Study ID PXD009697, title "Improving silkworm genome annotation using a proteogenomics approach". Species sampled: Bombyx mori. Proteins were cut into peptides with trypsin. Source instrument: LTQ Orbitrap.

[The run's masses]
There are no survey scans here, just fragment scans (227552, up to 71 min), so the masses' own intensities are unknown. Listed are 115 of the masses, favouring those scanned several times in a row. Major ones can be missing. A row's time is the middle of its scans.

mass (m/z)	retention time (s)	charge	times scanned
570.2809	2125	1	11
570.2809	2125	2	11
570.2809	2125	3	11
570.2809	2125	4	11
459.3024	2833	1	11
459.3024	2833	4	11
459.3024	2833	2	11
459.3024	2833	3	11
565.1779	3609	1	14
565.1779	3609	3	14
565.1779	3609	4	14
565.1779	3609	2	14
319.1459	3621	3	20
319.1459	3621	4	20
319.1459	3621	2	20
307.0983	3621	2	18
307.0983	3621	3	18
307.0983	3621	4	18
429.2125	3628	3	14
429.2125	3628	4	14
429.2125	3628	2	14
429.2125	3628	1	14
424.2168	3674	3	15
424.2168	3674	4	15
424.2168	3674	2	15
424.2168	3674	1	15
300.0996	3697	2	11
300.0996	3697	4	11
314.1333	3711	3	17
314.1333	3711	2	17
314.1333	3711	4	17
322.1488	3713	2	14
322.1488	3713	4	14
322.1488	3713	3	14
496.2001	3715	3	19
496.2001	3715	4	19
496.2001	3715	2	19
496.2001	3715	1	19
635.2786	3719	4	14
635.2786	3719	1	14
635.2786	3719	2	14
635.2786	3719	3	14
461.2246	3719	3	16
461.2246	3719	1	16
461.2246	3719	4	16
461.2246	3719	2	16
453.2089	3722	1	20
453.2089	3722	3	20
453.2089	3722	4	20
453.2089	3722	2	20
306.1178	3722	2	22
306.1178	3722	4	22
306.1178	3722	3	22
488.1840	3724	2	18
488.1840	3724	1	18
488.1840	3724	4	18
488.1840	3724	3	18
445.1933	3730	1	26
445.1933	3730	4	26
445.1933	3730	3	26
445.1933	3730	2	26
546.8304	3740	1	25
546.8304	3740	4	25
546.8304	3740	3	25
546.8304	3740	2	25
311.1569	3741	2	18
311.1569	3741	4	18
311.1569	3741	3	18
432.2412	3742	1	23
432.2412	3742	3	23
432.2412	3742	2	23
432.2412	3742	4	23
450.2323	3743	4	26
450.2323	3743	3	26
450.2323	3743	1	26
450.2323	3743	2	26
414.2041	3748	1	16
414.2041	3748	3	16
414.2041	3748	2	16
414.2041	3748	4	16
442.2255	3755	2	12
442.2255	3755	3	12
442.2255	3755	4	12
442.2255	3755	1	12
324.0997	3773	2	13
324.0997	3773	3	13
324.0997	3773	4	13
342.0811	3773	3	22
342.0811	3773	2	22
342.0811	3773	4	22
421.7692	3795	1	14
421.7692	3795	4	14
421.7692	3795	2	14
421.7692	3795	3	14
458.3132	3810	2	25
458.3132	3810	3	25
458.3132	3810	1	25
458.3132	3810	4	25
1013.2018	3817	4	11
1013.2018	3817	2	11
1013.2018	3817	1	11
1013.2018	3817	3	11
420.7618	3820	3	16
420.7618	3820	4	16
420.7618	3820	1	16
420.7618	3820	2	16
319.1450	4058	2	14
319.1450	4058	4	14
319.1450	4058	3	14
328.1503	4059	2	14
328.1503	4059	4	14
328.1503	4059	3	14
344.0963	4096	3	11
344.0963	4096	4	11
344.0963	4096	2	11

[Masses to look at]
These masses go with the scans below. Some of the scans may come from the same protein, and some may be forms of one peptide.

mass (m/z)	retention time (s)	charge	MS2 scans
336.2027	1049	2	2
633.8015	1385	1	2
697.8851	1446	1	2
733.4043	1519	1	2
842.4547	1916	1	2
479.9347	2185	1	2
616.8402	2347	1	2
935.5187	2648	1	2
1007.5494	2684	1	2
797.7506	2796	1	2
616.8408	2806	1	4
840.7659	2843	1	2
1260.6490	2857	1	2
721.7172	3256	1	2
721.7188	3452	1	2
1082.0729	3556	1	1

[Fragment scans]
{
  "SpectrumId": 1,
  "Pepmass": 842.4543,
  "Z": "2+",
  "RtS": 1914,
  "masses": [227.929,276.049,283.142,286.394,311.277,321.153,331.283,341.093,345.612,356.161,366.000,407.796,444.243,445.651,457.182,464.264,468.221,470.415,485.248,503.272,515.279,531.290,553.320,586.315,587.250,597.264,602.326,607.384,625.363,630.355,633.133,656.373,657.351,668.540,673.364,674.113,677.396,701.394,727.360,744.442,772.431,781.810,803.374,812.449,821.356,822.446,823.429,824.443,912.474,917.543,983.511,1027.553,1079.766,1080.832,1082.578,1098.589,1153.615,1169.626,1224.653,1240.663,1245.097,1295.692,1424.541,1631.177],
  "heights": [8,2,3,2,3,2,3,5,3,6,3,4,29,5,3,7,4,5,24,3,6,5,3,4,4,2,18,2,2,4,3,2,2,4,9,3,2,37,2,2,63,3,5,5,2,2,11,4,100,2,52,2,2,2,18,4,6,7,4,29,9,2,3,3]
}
Possible peptides: {"FAAVAAAVAPSAAAAPAEK": "99%"}
Protein: 60S acidic ribosomal protein P0 (RpP0, Q5UAU1)
What each peak is:
444.243,y4
515.279,y5
531.290,b6
586.315,y6
602.326,b7
657.351,y7
701.394,b8
744.442,a9
772.431,b9
912.474,y10
983.511,y11
1027.553,b12
1082.578,y12
1098.589,b13
1153.615,y13
1169.626,b14
1224.653,y14
1240.663,b15
1295.692,y15

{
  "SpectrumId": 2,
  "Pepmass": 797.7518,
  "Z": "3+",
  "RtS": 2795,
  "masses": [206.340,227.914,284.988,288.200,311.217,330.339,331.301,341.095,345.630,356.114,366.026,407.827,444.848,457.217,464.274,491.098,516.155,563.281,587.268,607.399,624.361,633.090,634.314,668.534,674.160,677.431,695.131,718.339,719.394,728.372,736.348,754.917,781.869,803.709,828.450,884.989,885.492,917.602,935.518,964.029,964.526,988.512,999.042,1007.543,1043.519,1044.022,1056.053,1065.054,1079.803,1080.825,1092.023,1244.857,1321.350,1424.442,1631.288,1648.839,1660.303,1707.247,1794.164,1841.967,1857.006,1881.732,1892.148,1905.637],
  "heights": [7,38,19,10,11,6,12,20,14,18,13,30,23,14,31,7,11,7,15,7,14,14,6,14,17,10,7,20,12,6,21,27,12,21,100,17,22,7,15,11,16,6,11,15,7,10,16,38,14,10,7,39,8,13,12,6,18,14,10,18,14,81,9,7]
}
Possible peptides: {"VYDSGTIFAPEILDIKPEDLR": "90%"}
Protein: 60S acidic ribosomal protein P0 (RpP0, Q5UAU1)
What each peak is:
288.200,y2
718.339,b7-H2O
719.394,y12(2+)
736.348,b7
754.917,y13(2+)
828.450,y14(2+)
884.989,y15(2+)
885.492,y15(2+) isotope
935.518,y16(2+)
964.029,y17(2+)
964.526,y17(2+) isotope
999.042,y18-NH3(2+)
1007.543,y18(2+)
1043.519,b19-H2O(2+)
1044.022,b19-NH3(2+)
1056.053,y19-H2O(2+)
1065.054,y19(2+)
1841.967,b17-H2O

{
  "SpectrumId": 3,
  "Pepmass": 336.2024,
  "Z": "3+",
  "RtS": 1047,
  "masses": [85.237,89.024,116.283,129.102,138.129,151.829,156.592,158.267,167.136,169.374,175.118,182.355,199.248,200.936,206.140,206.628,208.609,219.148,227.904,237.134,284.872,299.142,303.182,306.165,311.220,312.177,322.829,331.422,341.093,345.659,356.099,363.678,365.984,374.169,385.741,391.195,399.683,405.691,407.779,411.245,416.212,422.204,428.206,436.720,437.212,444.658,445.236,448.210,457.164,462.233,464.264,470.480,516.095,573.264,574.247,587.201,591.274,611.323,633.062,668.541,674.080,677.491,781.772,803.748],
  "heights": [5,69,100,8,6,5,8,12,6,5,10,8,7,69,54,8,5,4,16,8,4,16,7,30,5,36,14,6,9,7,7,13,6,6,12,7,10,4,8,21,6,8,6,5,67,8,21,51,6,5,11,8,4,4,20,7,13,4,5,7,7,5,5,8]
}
Possible peptides: unassigned

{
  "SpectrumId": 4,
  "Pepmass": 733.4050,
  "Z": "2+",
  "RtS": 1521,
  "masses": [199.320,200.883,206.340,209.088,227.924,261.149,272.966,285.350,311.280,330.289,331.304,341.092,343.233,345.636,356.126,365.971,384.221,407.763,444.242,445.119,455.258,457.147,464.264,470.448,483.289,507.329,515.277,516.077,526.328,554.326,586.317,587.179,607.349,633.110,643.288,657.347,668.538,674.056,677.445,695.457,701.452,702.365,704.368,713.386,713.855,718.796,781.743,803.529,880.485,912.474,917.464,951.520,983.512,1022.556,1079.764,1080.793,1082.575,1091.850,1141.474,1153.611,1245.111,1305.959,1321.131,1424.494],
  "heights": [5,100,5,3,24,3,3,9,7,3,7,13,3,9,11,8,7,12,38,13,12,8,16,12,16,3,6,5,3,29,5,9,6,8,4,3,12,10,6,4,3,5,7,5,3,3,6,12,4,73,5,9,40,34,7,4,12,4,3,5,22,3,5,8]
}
Compared with scan 1, the neutral mass is about 218.10 Da lighter. Shared peaks include scan 1's y4, y5, y6, y7, y10, y11, y12 and y13. Moved by the same mass: scan 1's b7 to 384.221 (b5 here), b8 to 483.289 (b6 here), b9 to 554.326 (b7 here), b13 to 880.485 (b11 here), b14 to 951.520 (b12 here).
Possible peptides: {"AVAAAVAPSAAAAPAEK": "99%"}
Protein: 60S acidic ribosomal protein P0 (RpP0, Q5UAU1)
What each peak is:
384.221,b5
444.242,y4
483.289,b6
515.277,y5
526.328,a7
554.326,b7
586.317,y6
657.347,y7
880.485,b11
912.474,y10
951.520,b12
983.512,y11
1022.556,b13
1082.575,y12
1153.611,y13

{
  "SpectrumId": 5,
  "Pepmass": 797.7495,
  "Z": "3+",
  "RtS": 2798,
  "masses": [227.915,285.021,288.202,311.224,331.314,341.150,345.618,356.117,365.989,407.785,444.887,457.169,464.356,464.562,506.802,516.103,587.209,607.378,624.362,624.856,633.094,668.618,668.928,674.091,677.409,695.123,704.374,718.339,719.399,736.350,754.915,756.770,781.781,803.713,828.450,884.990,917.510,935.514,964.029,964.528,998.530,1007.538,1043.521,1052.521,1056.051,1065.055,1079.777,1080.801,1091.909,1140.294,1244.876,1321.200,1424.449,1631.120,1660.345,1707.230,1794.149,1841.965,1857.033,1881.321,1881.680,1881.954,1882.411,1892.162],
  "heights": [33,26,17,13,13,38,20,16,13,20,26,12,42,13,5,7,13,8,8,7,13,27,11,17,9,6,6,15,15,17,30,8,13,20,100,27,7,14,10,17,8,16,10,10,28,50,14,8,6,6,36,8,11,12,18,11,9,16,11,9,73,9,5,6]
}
Same precursor as scan 2 and at about the same time. Recurring here: that scan's y12(2+), y13(2+), y14(2+), y15(2+), y16(2+), y17(2+), y18(2+) and y19(2+).
Possible peptides: {"VYDSGTIFAPEILDIKPEDLR": "90%"}
Protein: 60S acidic ribosomal protein P0 (RpP0, Q5UAU1)
What each peak is:
288.202,y2
718.339,b7-H2O
719.399,y12(2+)
736.350,b7
754.915,y13(2+)
828.450,y14(2+)
884.990,y15(2+)
935.514,y16(2+)
964.029,y17(2+)
964.528,y17(2+) isotope
998.530,y18-H2O(2+)
1007.538,y18(2+)
1043.521,b19-H2O(2+)
1052.521,b19(2+)
1056.051,y19-H2O(2+)
1065.055,y19(2+)
1841.965,b17-H2O

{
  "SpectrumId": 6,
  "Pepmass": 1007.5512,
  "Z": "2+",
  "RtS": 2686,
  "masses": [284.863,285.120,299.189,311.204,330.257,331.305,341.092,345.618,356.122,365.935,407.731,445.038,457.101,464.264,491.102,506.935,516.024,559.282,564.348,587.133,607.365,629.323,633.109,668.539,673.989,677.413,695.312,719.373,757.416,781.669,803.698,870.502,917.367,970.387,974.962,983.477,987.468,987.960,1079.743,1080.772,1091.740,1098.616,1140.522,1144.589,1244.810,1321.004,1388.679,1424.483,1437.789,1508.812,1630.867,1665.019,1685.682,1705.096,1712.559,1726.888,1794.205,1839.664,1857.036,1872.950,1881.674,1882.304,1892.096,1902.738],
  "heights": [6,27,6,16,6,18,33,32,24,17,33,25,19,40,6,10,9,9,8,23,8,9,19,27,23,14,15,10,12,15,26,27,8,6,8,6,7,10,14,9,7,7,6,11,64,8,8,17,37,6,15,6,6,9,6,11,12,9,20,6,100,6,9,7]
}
Possible peptides: {"SGTIFAPEILDIKPEDLR": "90%"}
Protein: 60S acidic ribosomal protein P0 (RpP0, Q5UAU1)
What each peak is:
559.282,b6-H2O
629.323,y5
757.416,y6
870.502,y7
1098.616,y9
1144.589,b11
1437.789,y12
1508.812,y13
1726.888,b16

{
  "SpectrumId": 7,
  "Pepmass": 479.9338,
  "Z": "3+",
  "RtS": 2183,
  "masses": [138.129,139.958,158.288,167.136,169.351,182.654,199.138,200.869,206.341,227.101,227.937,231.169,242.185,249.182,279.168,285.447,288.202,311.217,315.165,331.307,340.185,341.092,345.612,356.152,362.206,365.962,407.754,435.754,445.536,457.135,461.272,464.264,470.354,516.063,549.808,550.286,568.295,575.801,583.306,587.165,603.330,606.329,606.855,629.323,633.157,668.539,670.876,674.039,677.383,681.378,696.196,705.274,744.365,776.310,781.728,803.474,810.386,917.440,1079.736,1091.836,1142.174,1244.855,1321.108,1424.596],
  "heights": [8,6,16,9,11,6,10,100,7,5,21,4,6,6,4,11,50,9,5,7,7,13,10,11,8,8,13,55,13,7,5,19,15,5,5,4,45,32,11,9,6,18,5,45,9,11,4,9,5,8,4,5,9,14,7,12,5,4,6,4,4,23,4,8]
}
Possible peptides: {"PEILDIKPEDLR": "99%"}
Protein: 60S acidic ribosomal protein P0 (RpP0, Q5UAU1)
What each peak is:
227.101,b2
288.202,y2
315.165,y5(2+)
340.185,b3
435.754,y7(2+)
549.808,y9(2+)
550.286,b5-H2O
568.295,b5
575.801,b10(2+)
629.323,y5
670.876,y11(2+)
681.378,b6

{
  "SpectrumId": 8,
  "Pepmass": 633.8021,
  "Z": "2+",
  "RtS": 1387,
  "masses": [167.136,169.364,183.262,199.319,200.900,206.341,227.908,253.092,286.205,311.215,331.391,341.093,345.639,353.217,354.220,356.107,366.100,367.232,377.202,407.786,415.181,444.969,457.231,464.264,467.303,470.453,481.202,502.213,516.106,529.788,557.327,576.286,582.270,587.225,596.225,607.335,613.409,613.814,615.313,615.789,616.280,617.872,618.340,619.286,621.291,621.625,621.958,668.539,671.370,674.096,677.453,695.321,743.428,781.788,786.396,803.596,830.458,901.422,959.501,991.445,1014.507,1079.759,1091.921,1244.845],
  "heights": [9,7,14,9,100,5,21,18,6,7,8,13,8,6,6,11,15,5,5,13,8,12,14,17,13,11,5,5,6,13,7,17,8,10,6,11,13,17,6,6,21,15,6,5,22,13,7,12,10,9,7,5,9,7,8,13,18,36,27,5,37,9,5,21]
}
Possible peptides: {"DHLDN(deam)NPALEK": "99%"}
Protein: 60S acidic ribosomal protein P0 (RpP0, Q5UAU1)
What each peak is:
253.092,b2
481.202,b4
557.327,y5
576.286,y10(2+)
596.225,b5
671.370,y6
786.396,y7
901.422,y8
991.445,b9
1014.507,y9

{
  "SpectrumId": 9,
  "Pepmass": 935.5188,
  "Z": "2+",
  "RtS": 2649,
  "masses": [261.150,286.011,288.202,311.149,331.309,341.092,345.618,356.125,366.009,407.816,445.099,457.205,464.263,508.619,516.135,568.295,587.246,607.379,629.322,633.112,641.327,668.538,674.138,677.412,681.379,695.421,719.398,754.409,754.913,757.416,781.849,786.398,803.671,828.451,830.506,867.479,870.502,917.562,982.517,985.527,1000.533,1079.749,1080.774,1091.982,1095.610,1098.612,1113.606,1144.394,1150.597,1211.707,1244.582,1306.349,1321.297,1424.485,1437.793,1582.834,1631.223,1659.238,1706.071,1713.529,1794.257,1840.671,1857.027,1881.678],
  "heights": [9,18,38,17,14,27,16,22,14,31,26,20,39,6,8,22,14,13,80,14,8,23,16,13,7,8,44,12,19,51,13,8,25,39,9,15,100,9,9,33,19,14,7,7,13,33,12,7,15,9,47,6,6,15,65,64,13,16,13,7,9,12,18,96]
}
Compared with scan 6, this peptide measures about 144.06 Da lighter. The peaks in common include scan 6's y5, y6, y7, y9 and y12. Shifted by that mass: scan 6's b11 to 1000.533 (b9 here), b16 to 1582.834 (b14 here).
Possible peptides: {"TIFAPEILDIKPEDLR": "99%"}
Protein: 60S acidic ribosomal protein P0 (RpP0, Q5UAU1)
What each peak is:
288.202,y2
568.295,internal PEILD
629.322,y5
641.327,b6-H2O
681.379,internal PEILDI
719.398,y12(2+)
754.409,b7-H2O
754.913,y13(2+)
757.416,y6
828.451,y14(2+)
870.502,y7
982.517,b9-H2O
985.527,y8
1000.533,b9
1095.610,b10-H2O
1098.612,y9
1113.606,b10
1437.793,y12
1582.834,b14

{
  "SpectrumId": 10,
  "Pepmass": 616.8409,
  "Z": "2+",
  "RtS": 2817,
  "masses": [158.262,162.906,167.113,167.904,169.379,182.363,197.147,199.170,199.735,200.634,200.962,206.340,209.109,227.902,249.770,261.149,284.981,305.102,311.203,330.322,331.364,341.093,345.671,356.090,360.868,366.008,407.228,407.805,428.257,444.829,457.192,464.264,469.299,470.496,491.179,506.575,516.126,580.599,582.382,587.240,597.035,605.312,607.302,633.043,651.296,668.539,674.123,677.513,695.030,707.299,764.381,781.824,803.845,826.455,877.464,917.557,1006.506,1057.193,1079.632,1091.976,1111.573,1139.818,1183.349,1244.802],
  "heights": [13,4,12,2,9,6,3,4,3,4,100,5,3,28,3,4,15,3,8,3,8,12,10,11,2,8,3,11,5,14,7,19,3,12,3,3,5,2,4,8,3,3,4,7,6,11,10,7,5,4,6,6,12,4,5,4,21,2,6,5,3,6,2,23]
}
Possible peptides: {"IIQ(deam)LLDEYPK": "70%"}
Protein: 60S acidic ribosomal protein P0 (RpP0, Q5UAU1), if the peptide is right
What each peak is:
407.228,y3
469.299,b4
582.382,b5
651.296,y5
764.381,y6
826.455,b7
877.464,y7
1006.506,y8

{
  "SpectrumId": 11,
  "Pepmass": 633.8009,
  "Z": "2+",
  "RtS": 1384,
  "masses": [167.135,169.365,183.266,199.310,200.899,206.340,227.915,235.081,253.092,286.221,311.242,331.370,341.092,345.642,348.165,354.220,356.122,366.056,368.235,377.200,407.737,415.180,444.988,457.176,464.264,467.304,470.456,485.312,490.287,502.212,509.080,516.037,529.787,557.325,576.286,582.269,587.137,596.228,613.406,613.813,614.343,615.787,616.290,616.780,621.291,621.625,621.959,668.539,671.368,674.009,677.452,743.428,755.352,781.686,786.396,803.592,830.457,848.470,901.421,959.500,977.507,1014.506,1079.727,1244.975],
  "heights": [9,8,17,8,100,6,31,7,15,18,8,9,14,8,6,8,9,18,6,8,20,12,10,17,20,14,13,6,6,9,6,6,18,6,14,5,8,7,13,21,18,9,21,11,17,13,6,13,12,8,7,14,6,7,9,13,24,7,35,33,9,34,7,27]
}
The same precursor as scan 8 and at about the same time. Recurring here: scan 8's b2, b5, y5, y6, y7, y8, y9 and y10(2+).
Possible peptides: {"DHLDN(deam)NPALEK": "99%"}
Protein: 60S acidic ribosomal protein P0 (RpP0, Q5UAU1)
What each peak is:
235.081,b2-H2O
253.092,b2
348.165,b3-H2O
557.325,y5
576.286,y10(2+)
596.228,b5
671.368,y6
786.396,y7
901.421,y8
1014.506,y9

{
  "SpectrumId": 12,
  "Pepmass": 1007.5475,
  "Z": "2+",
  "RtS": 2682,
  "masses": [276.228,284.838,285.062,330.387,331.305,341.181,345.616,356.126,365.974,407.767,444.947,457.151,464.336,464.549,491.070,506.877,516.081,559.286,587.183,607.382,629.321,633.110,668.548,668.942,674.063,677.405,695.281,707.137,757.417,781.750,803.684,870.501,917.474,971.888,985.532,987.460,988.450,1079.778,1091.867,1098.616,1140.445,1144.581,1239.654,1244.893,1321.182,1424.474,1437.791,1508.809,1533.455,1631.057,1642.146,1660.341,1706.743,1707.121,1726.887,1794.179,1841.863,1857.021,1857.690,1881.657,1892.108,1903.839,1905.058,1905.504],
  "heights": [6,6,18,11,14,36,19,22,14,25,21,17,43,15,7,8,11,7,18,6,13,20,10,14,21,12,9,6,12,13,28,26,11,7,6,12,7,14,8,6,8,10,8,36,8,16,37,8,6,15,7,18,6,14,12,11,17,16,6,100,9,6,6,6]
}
Same precursor as scan 6 and at about the same time. The peaks in common include that scan's b11, b16, y5, y6, y7, y9, y12 and y13.
Possible peptides: {"SGTIFAPEILDIKPEDLR": "90%"}
Protein: 60S acidic ribosomal protein P0 (RpP0, Q5UAU1)
What each peak is:
341.181,b4-H2O
559.286,b6-H2O
629.321,y5
757.417,y6
870.501,y7
985.532,y8
1098.616,y9
1144.581,b11
1239.654,b12-H2O
1437.791,y12
1508.809,y13
1726.887,b16

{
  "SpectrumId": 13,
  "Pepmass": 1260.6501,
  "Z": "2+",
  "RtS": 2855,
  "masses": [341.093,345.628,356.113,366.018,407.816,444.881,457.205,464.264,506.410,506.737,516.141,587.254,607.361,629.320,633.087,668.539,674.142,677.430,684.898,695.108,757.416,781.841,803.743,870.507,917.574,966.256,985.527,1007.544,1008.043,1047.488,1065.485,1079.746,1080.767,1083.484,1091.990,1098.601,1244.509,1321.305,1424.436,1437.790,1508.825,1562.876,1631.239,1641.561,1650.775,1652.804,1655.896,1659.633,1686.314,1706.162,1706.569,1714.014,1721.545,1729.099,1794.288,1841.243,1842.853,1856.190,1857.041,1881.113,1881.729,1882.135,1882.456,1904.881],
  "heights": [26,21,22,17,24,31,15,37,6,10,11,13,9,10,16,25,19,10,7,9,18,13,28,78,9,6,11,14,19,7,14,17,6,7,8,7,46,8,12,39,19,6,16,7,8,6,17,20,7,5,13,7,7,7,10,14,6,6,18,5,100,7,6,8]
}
Against scan 6, this peptide measures about 506.20 Da heavier. Recurring here: scan 6's y5, y6, y7, y9, y12 and y13. Shifted by that mass: that scan's b11 to 1650.775 (b15 here).
Possible peptides: {"Q(deam)VYDSGTIFAPEILDIKPEDLR": "85%", "QVYDSGTIFAPEILDIKPEDLR selected as M+1": "5%"}
The extra dalton could be deamidation or an isotope peak.
Protein: 60S acidic ribosomal protein P0 (RpP0, Q5UAU1)
What each peak is for the first candidate:
629.320,y5
757.416,y6
870.507,y7
985.527,y8
1007.544,y18(2+)
1008.043,y18(2+) isotope
1065.485,b10-H2O
1083.484,b10
1098.601,y9
1437.790,y12
1508.825,y13
1650.775,b15
1655.896,y14

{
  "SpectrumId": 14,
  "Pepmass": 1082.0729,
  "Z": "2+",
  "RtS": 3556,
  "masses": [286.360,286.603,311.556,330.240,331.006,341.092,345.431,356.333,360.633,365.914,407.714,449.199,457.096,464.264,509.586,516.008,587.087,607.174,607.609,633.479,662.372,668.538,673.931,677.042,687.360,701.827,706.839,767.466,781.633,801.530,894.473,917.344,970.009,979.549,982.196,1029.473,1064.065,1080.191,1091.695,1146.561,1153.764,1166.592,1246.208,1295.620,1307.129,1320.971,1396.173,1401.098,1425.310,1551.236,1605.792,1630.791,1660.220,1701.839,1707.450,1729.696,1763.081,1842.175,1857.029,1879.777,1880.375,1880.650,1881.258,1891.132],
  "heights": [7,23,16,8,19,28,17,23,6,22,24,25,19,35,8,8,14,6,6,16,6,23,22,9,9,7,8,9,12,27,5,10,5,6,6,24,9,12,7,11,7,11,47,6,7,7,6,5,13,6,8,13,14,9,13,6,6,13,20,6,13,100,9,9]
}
Possible peptides: {"N(deam)LLAIAAVTEVEFEEATTIK": "55%"}
Protein: 60S acidic ribosomal protein P0 (RpP0, Q5UAU1), if the peptide is right
What each peak is:
662.372,y6
767.466,b8
979.549,b10-H2O
1166.592,y10
1295.620,y11
1630.791,b15
1701.839,b16

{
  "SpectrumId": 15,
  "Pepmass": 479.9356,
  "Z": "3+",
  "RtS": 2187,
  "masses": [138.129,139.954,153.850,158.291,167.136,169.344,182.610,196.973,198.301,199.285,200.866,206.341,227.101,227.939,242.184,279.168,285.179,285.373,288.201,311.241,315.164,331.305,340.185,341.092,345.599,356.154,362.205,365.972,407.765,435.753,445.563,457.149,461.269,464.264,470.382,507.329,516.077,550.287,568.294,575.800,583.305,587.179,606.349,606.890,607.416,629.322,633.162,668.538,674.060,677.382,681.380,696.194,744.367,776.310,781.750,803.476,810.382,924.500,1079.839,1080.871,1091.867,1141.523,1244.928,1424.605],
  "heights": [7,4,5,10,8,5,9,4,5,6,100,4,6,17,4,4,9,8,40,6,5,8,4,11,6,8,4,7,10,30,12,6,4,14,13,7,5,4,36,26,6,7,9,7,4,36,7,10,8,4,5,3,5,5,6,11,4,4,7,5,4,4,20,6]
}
Same precursor as scan 7 and at about the same time. Recurring here: that scan's b3, b5, b6, b10(2+), y2, y5, y5(2+) and y7(2+).
Possible peptides: {"PEILDIKPEDLR": "99%"}
Protein: 60S acidic ribosomal protein P0 (RpP0, Q5UAU1)
What each peak is:
227.101,b2
288.201,y2
315.164,y5(2+)
340.185,b3
435.753,y7(2+)
550.287,b5-H2O
568.294,b5
575.800,b10(2+)
606.349,y10(2+)
629.322,y5
681.380,b6

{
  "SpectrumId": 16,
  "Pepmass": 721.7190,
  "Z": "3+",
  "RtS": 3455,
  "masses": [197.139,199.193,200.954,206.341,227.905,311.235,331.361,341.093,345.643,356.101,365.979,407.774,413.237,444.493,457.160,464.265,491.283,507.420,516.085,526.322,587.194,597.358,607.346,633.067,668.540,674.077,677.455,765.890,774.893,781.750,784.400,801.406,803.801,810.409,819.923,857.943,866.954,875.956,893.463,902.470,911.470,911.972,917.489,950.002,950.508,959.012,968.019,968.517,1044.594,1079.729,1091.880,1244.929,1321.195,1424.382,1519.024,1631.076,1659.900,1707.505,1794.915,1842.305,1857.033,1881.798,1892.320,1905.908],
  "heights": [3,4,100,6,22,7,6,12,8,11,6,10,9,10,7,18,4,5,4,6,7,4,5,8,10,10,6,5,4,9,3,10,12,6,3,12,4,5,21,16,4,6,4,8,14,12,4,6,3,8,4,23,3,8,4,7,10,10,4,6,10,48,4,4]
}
Possible peptides: {"N(deam)LLAIAAVTEVEFEEATTIK": "40%"}
Protein: 60S acidic ribosomal protein P0 (RpP0, Q5UAU1), if the peptide is right
What each peak is:
413.237,b4
526.322,b5
597.358,b6
774.893,y14-H2O(2+)
810.409,y15-H2O(2+)
866.954,y16-H2O(2+)
875.956,y16(2+)
902.470,y17-H2O(2+)
911.470,y17(2+)
911.972,y17(2+) isotope
959.012,y18-H2O(2+)
968.019,y18(2+)
968.517,y18(2+) isotope

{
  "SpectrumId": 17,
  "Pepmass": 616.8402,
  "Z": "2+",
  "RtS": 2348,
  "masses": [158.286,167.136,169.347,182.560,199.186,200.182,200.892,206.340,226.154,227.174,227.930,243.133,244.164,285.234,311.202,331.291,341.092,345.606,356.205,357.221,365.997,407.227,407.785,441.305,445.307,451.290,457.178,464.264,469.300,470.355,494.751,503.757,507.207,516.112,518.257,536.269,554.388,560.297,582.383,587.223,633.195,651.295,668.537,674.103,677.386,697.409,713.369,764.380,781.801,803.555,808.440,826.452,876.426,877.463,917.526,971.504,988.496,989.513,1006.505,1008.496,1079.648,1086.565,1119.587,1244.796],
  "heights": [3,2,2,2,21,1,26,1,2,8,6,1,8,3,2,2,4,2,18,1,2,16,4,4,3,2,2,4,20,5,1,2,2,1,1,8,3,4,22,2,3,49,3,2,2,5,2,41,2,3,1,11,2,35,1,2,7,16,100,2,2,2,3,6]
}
Possible peptides: {"IIQ(deam)LLDEYPK": "99%"}
Protein: 60S acidic ribosomal protein P0 (RpP0, Q5UAU1)
What each peak is:
226.154,y2-H2O
227.174,b2
243.133,internal IQ(deam)
244.164,y2
407.227,y3
441.305,a4
451.290,b4-H2O
469.300,b4
494.751,y8-H2O(2+)
503.757,y8(2+)
518.257,y4-H2O
536.269,y4
554.388,a5
560.297,y9(2+)
582.383,b5
651.295,y5
697.409,b6
764.380,y6
808.440,b7-H2O
826.452,b7
877.463,y7
971.504,b8-H2O
988.496,y8-H2O
989.513,b8
1006.505,y8
1086.565,b9
1119.587,y9

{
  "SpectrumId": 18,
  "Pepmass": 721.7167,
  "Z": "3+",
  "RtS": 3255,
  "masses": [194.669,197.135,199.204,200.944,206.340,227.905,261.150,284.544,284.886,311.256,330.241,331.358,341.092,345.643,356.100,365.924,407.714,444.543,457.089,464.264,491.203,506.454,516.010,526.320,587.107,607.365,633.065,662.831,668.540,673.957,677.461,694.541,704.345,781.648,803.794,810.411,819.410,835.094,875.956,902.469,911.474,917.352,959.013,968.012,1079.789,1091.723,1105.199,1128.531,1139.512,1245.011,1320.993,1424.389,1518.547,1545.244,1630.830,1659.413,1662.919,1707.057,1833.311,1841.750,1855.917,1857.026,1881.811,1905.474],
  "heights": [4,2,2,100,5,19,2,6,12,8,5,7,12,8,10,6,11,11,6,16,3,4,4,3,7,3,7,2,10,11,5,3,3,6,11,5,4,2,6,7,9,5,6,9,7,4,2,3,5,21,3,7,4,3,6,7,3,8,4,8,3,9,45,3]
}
Possible peptides: unidentified

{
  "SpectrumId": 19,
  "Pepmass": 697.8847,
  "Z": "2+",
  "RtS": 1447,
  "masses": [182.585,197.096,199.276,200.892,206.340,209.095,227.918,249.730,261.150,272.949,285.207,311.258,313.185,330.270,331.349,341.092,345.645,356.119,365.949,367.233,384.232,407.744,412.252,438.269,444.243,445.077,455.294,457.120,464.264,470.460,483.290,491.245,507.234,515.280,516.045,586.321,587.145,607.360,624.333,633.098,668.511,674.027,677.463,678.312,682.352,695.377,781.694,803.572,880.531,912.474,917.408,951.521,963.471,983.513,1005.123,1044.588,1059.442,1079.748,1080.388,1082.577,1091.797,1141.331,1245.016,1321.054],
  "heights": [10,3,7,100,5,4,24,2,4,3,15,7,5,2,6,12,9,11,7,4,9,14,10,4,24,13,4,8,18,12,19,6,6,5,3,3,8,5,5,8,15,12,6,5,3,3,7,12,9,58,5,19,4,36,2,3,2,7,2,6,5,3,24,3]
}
Against scan 4, the neutral mass is about 71.04 Da lighter. The peaks in common include that scan's y4, y5, y6, y10, y11 and y12. Moved by the same mass: that scan's b5 to 313.185 (b4 here), b6 to 412.252 (b5 here), b7 to 483.290 (b6 here), b13 to 951.521 (b12 here).
Possible peptides: {"VAAAVAPSAAAAPAEK": "90%"}
Protein: 60S acidic ribosomal protein P0 (RpP0, Q5UAU1)
What each peak is:
313.185,b4
412.252,b5
444.243,y4
455.294,a6
483.290,b6
515.280,y5
586.321,y6
912.474,y10
951.521,b12
983.513,y11
1082.577,y12

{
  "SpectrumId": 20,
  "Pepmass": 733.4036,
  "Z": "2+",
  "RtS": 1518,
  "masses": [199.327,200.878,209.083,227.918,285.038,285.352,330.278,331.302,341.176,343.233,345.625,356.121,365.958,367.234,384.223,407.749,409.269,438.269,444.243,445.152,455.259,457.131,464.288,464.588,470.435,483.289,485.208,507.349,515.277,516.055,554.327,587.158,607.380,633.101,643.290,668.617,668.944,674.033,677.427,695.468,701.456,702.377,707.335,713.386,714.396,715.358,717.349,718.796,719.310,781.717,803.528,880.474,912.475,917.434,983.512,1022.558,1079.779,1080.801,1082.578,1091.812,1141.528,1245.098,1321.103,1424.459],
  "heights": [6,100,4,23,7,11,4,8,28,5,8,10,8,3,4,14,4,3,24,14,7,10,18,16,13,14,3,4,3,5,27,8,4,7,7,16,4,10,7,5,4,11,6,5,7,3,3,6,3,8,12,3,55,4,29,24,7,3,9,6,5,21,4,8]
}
The same precursor as scan 4 and at about the same time. The peaks in common include that scan's b6, b7, b13, y4, y5, y10, y11 and y12.
Possible peptides: {"AVAAAVAPSAAAAPAEK": "90%"}
Protein: 60S acidic ribosomal protein P0 (RpP0, Q5UAU1)
What each peak is:
384.223,b5
444.243,y4
483.289,b6
515.277,y5
554.327,b7
912.475,y10
983.512,y11
1022.558,b13
1082.578,y12

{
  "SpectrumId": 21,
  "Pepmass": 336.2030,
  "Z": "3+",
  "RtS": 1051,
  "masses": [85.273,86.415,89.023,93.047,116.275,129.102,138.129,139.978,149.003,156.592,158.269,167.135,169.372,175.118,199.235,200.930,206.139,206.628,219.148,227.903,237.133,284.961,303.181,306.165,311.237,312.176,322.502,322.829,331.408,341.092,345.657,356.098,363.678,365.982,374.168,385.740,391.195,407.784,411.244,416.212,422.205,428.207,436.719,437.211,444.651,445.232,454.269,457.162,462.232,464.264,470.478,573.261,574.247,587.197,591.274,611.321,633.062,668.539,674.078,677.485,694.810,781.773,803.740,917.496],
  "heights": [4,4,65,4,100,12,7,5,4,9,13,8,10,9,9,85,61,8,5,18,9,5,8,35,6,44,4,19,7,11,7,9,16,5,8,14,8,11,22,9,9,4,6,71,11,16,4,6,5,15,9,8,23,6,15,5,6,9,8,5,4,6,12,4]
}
Possible peptides: no reliable match

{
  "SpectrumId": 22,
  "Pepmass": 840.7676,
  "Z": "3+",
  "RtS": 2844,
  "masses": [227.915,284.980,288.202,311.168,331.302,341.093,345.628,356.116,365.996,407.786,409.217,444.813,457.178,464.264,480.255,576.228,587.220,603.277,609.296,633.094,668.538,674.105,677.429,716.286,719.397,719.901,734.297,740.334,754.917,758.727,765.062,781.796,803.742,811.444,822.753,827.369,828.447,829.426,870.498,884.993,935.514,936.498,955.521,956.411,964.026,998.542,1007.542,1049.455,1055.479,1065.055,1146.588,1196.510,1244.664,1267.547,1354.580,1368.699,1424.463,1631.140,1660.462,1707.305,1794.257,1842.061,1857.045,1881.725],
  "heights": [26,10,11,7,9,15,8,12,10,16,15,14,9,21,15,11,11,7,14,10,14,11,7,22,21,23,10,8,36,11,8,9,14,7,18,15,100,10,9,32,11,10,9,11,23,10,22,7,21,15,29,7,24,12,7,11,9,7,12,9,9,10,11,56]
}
Against scan 2, this peptide measures about 129.05 Da heavier. The peaks in common include scan 2's y12(2+), y13(2+), y14(2+), y15(2+), y16(2+), y17(2+), y18(2+) and y19(2+).
Possible peptides: {"Q(deam)VYDSGTIFAPEILDIKPEDLR": "60%", "QVYDSGTIFAPEILDIKPEDLR selected as M+1": "40%"}
The extra dalton could be deamidation or an isotope peak.
Protein: 60S acidic ribosomal protein P0 (RpP0, Q5UAU1)
What each peak is for the first candidate:
288.202,y2
576.228,b5-H2O
719.397,y12(2+)
719.901,y12(2+) isotope
734.297,b7-H2O
754.917,y13(2+)
828.447,y14(2+)
870.498,y7
884.993,y15(2+)
935.514,y16(2+)
955.521,y17-NH3(2+)
964.026,y17(2+)
998.542,y18-H2O(2+)
1007.542,y18(2+)
1065.055,y19(2+)
1146.588,y20(2+)

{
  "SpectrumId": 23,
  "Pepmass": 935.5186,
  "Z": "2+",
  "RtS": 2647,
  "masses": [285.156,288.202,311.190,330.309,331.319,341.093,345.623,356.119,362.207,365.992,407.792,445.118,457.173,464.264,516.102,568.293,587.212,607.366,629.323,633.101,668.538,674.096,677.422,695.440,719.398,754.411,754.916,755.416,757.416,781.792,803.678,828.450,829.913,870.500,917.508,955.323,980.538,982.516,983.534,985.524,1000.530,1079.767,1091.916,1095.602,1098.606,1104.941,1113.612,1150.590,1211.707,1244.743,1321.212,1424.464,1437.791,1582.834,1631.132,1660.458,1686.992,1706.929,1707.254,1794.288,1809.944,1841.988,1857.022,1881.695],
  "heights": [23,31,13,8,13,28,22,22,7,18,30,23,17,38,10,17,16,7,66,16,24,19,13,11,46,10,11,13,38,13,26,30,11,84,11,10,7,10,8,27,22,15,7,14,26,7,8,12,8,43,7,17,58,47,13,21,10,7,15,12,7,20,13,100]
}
Same precursor as scan 9 and at about the same time. The peaks in common include that scan's y6, y7, y8, y9, y12, y12(2+), y13(2+) and y14(2+).
Possible peptides: {"TIFAPEILDIKPEDLR": "99%"}
Protein: 60S acidic ribosomal protein P0 (RpP0, Q5UAU1)
What each peak is:
288.202,y2
362.207,b3
568.293,internal PEILD
629.323,y5
719.398,y12(2+)
754.411,b7-H2O
754.916,y13(2+)
755.416,y13(2+) isotope
757.416,y6
828.450,y14(2+)
870.500,y7
982.516,b9-H2O
985.524,y8
1000.530,b9
1095.602,b10-H2O
1098.606,y9
1113.612,b10
1437.791,y12
1582.834,b14

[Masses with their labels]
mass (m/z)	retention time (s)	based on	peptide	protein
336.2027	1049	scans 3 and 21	unknown	-
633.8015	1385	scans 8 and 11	DHLDN(deam)NPALEK	RpP0
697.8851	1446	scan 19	VAAAVAPSAAAAPAEK	RpP0
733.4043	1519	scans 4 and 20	AVAAAVAPSAAAAPAEK	RpP0
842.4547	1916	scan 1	FAAVAAAVAPSAAAAPAEK	RpP0
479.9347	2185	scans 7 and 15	PEILDIKPEDLR	RpP0
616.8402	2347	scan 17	IIQ(deam)LLDEYPK	RpP0
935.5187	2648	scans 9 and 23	TIFAPEILDIKPEDLR	RpP0
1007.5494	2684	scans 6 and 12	SGTIFAPEILDIKPEDLR	RpP0
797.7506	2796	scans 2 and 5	VYDSGTIFAPEILDIKPEDLR	RpP0
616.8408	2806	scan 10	IIQ(deam)LLDEYPK (uncertain)	RpP0, if the peptide is right
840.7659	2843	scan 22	Q(deam)VYDSGTIFAPEILDIKPEDLR (uncertain)	RpP0
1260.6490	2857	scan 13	Q(deam)VYDSGTIFAPEILDIKPEDLR	RpP0
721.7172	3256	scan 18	unknown	-
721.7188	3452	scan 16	N(deam)LLAIAAVTEVEFEEATTIK (only a guess)	RpP0, if the peptide is right
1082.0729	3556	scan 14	N(deam)LLAIAAVTEVEFEEATTIK (uncertain)	RpP0, if the peptide is right

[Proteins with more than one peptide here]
- Scans 1, 2, 4, 5, 6, 7, 8, 9, 11, 12, 13, 15, 17, 19, 20, 22 and 23: 10 peptides of 60S acidic ribosomal protein P0 (RpP0, Q5UAU1). These scans cover residues 17-26, 67-77, 191-212 and 275-293 of its 316 residues. Scans 10, 14 and 16 may belong here too.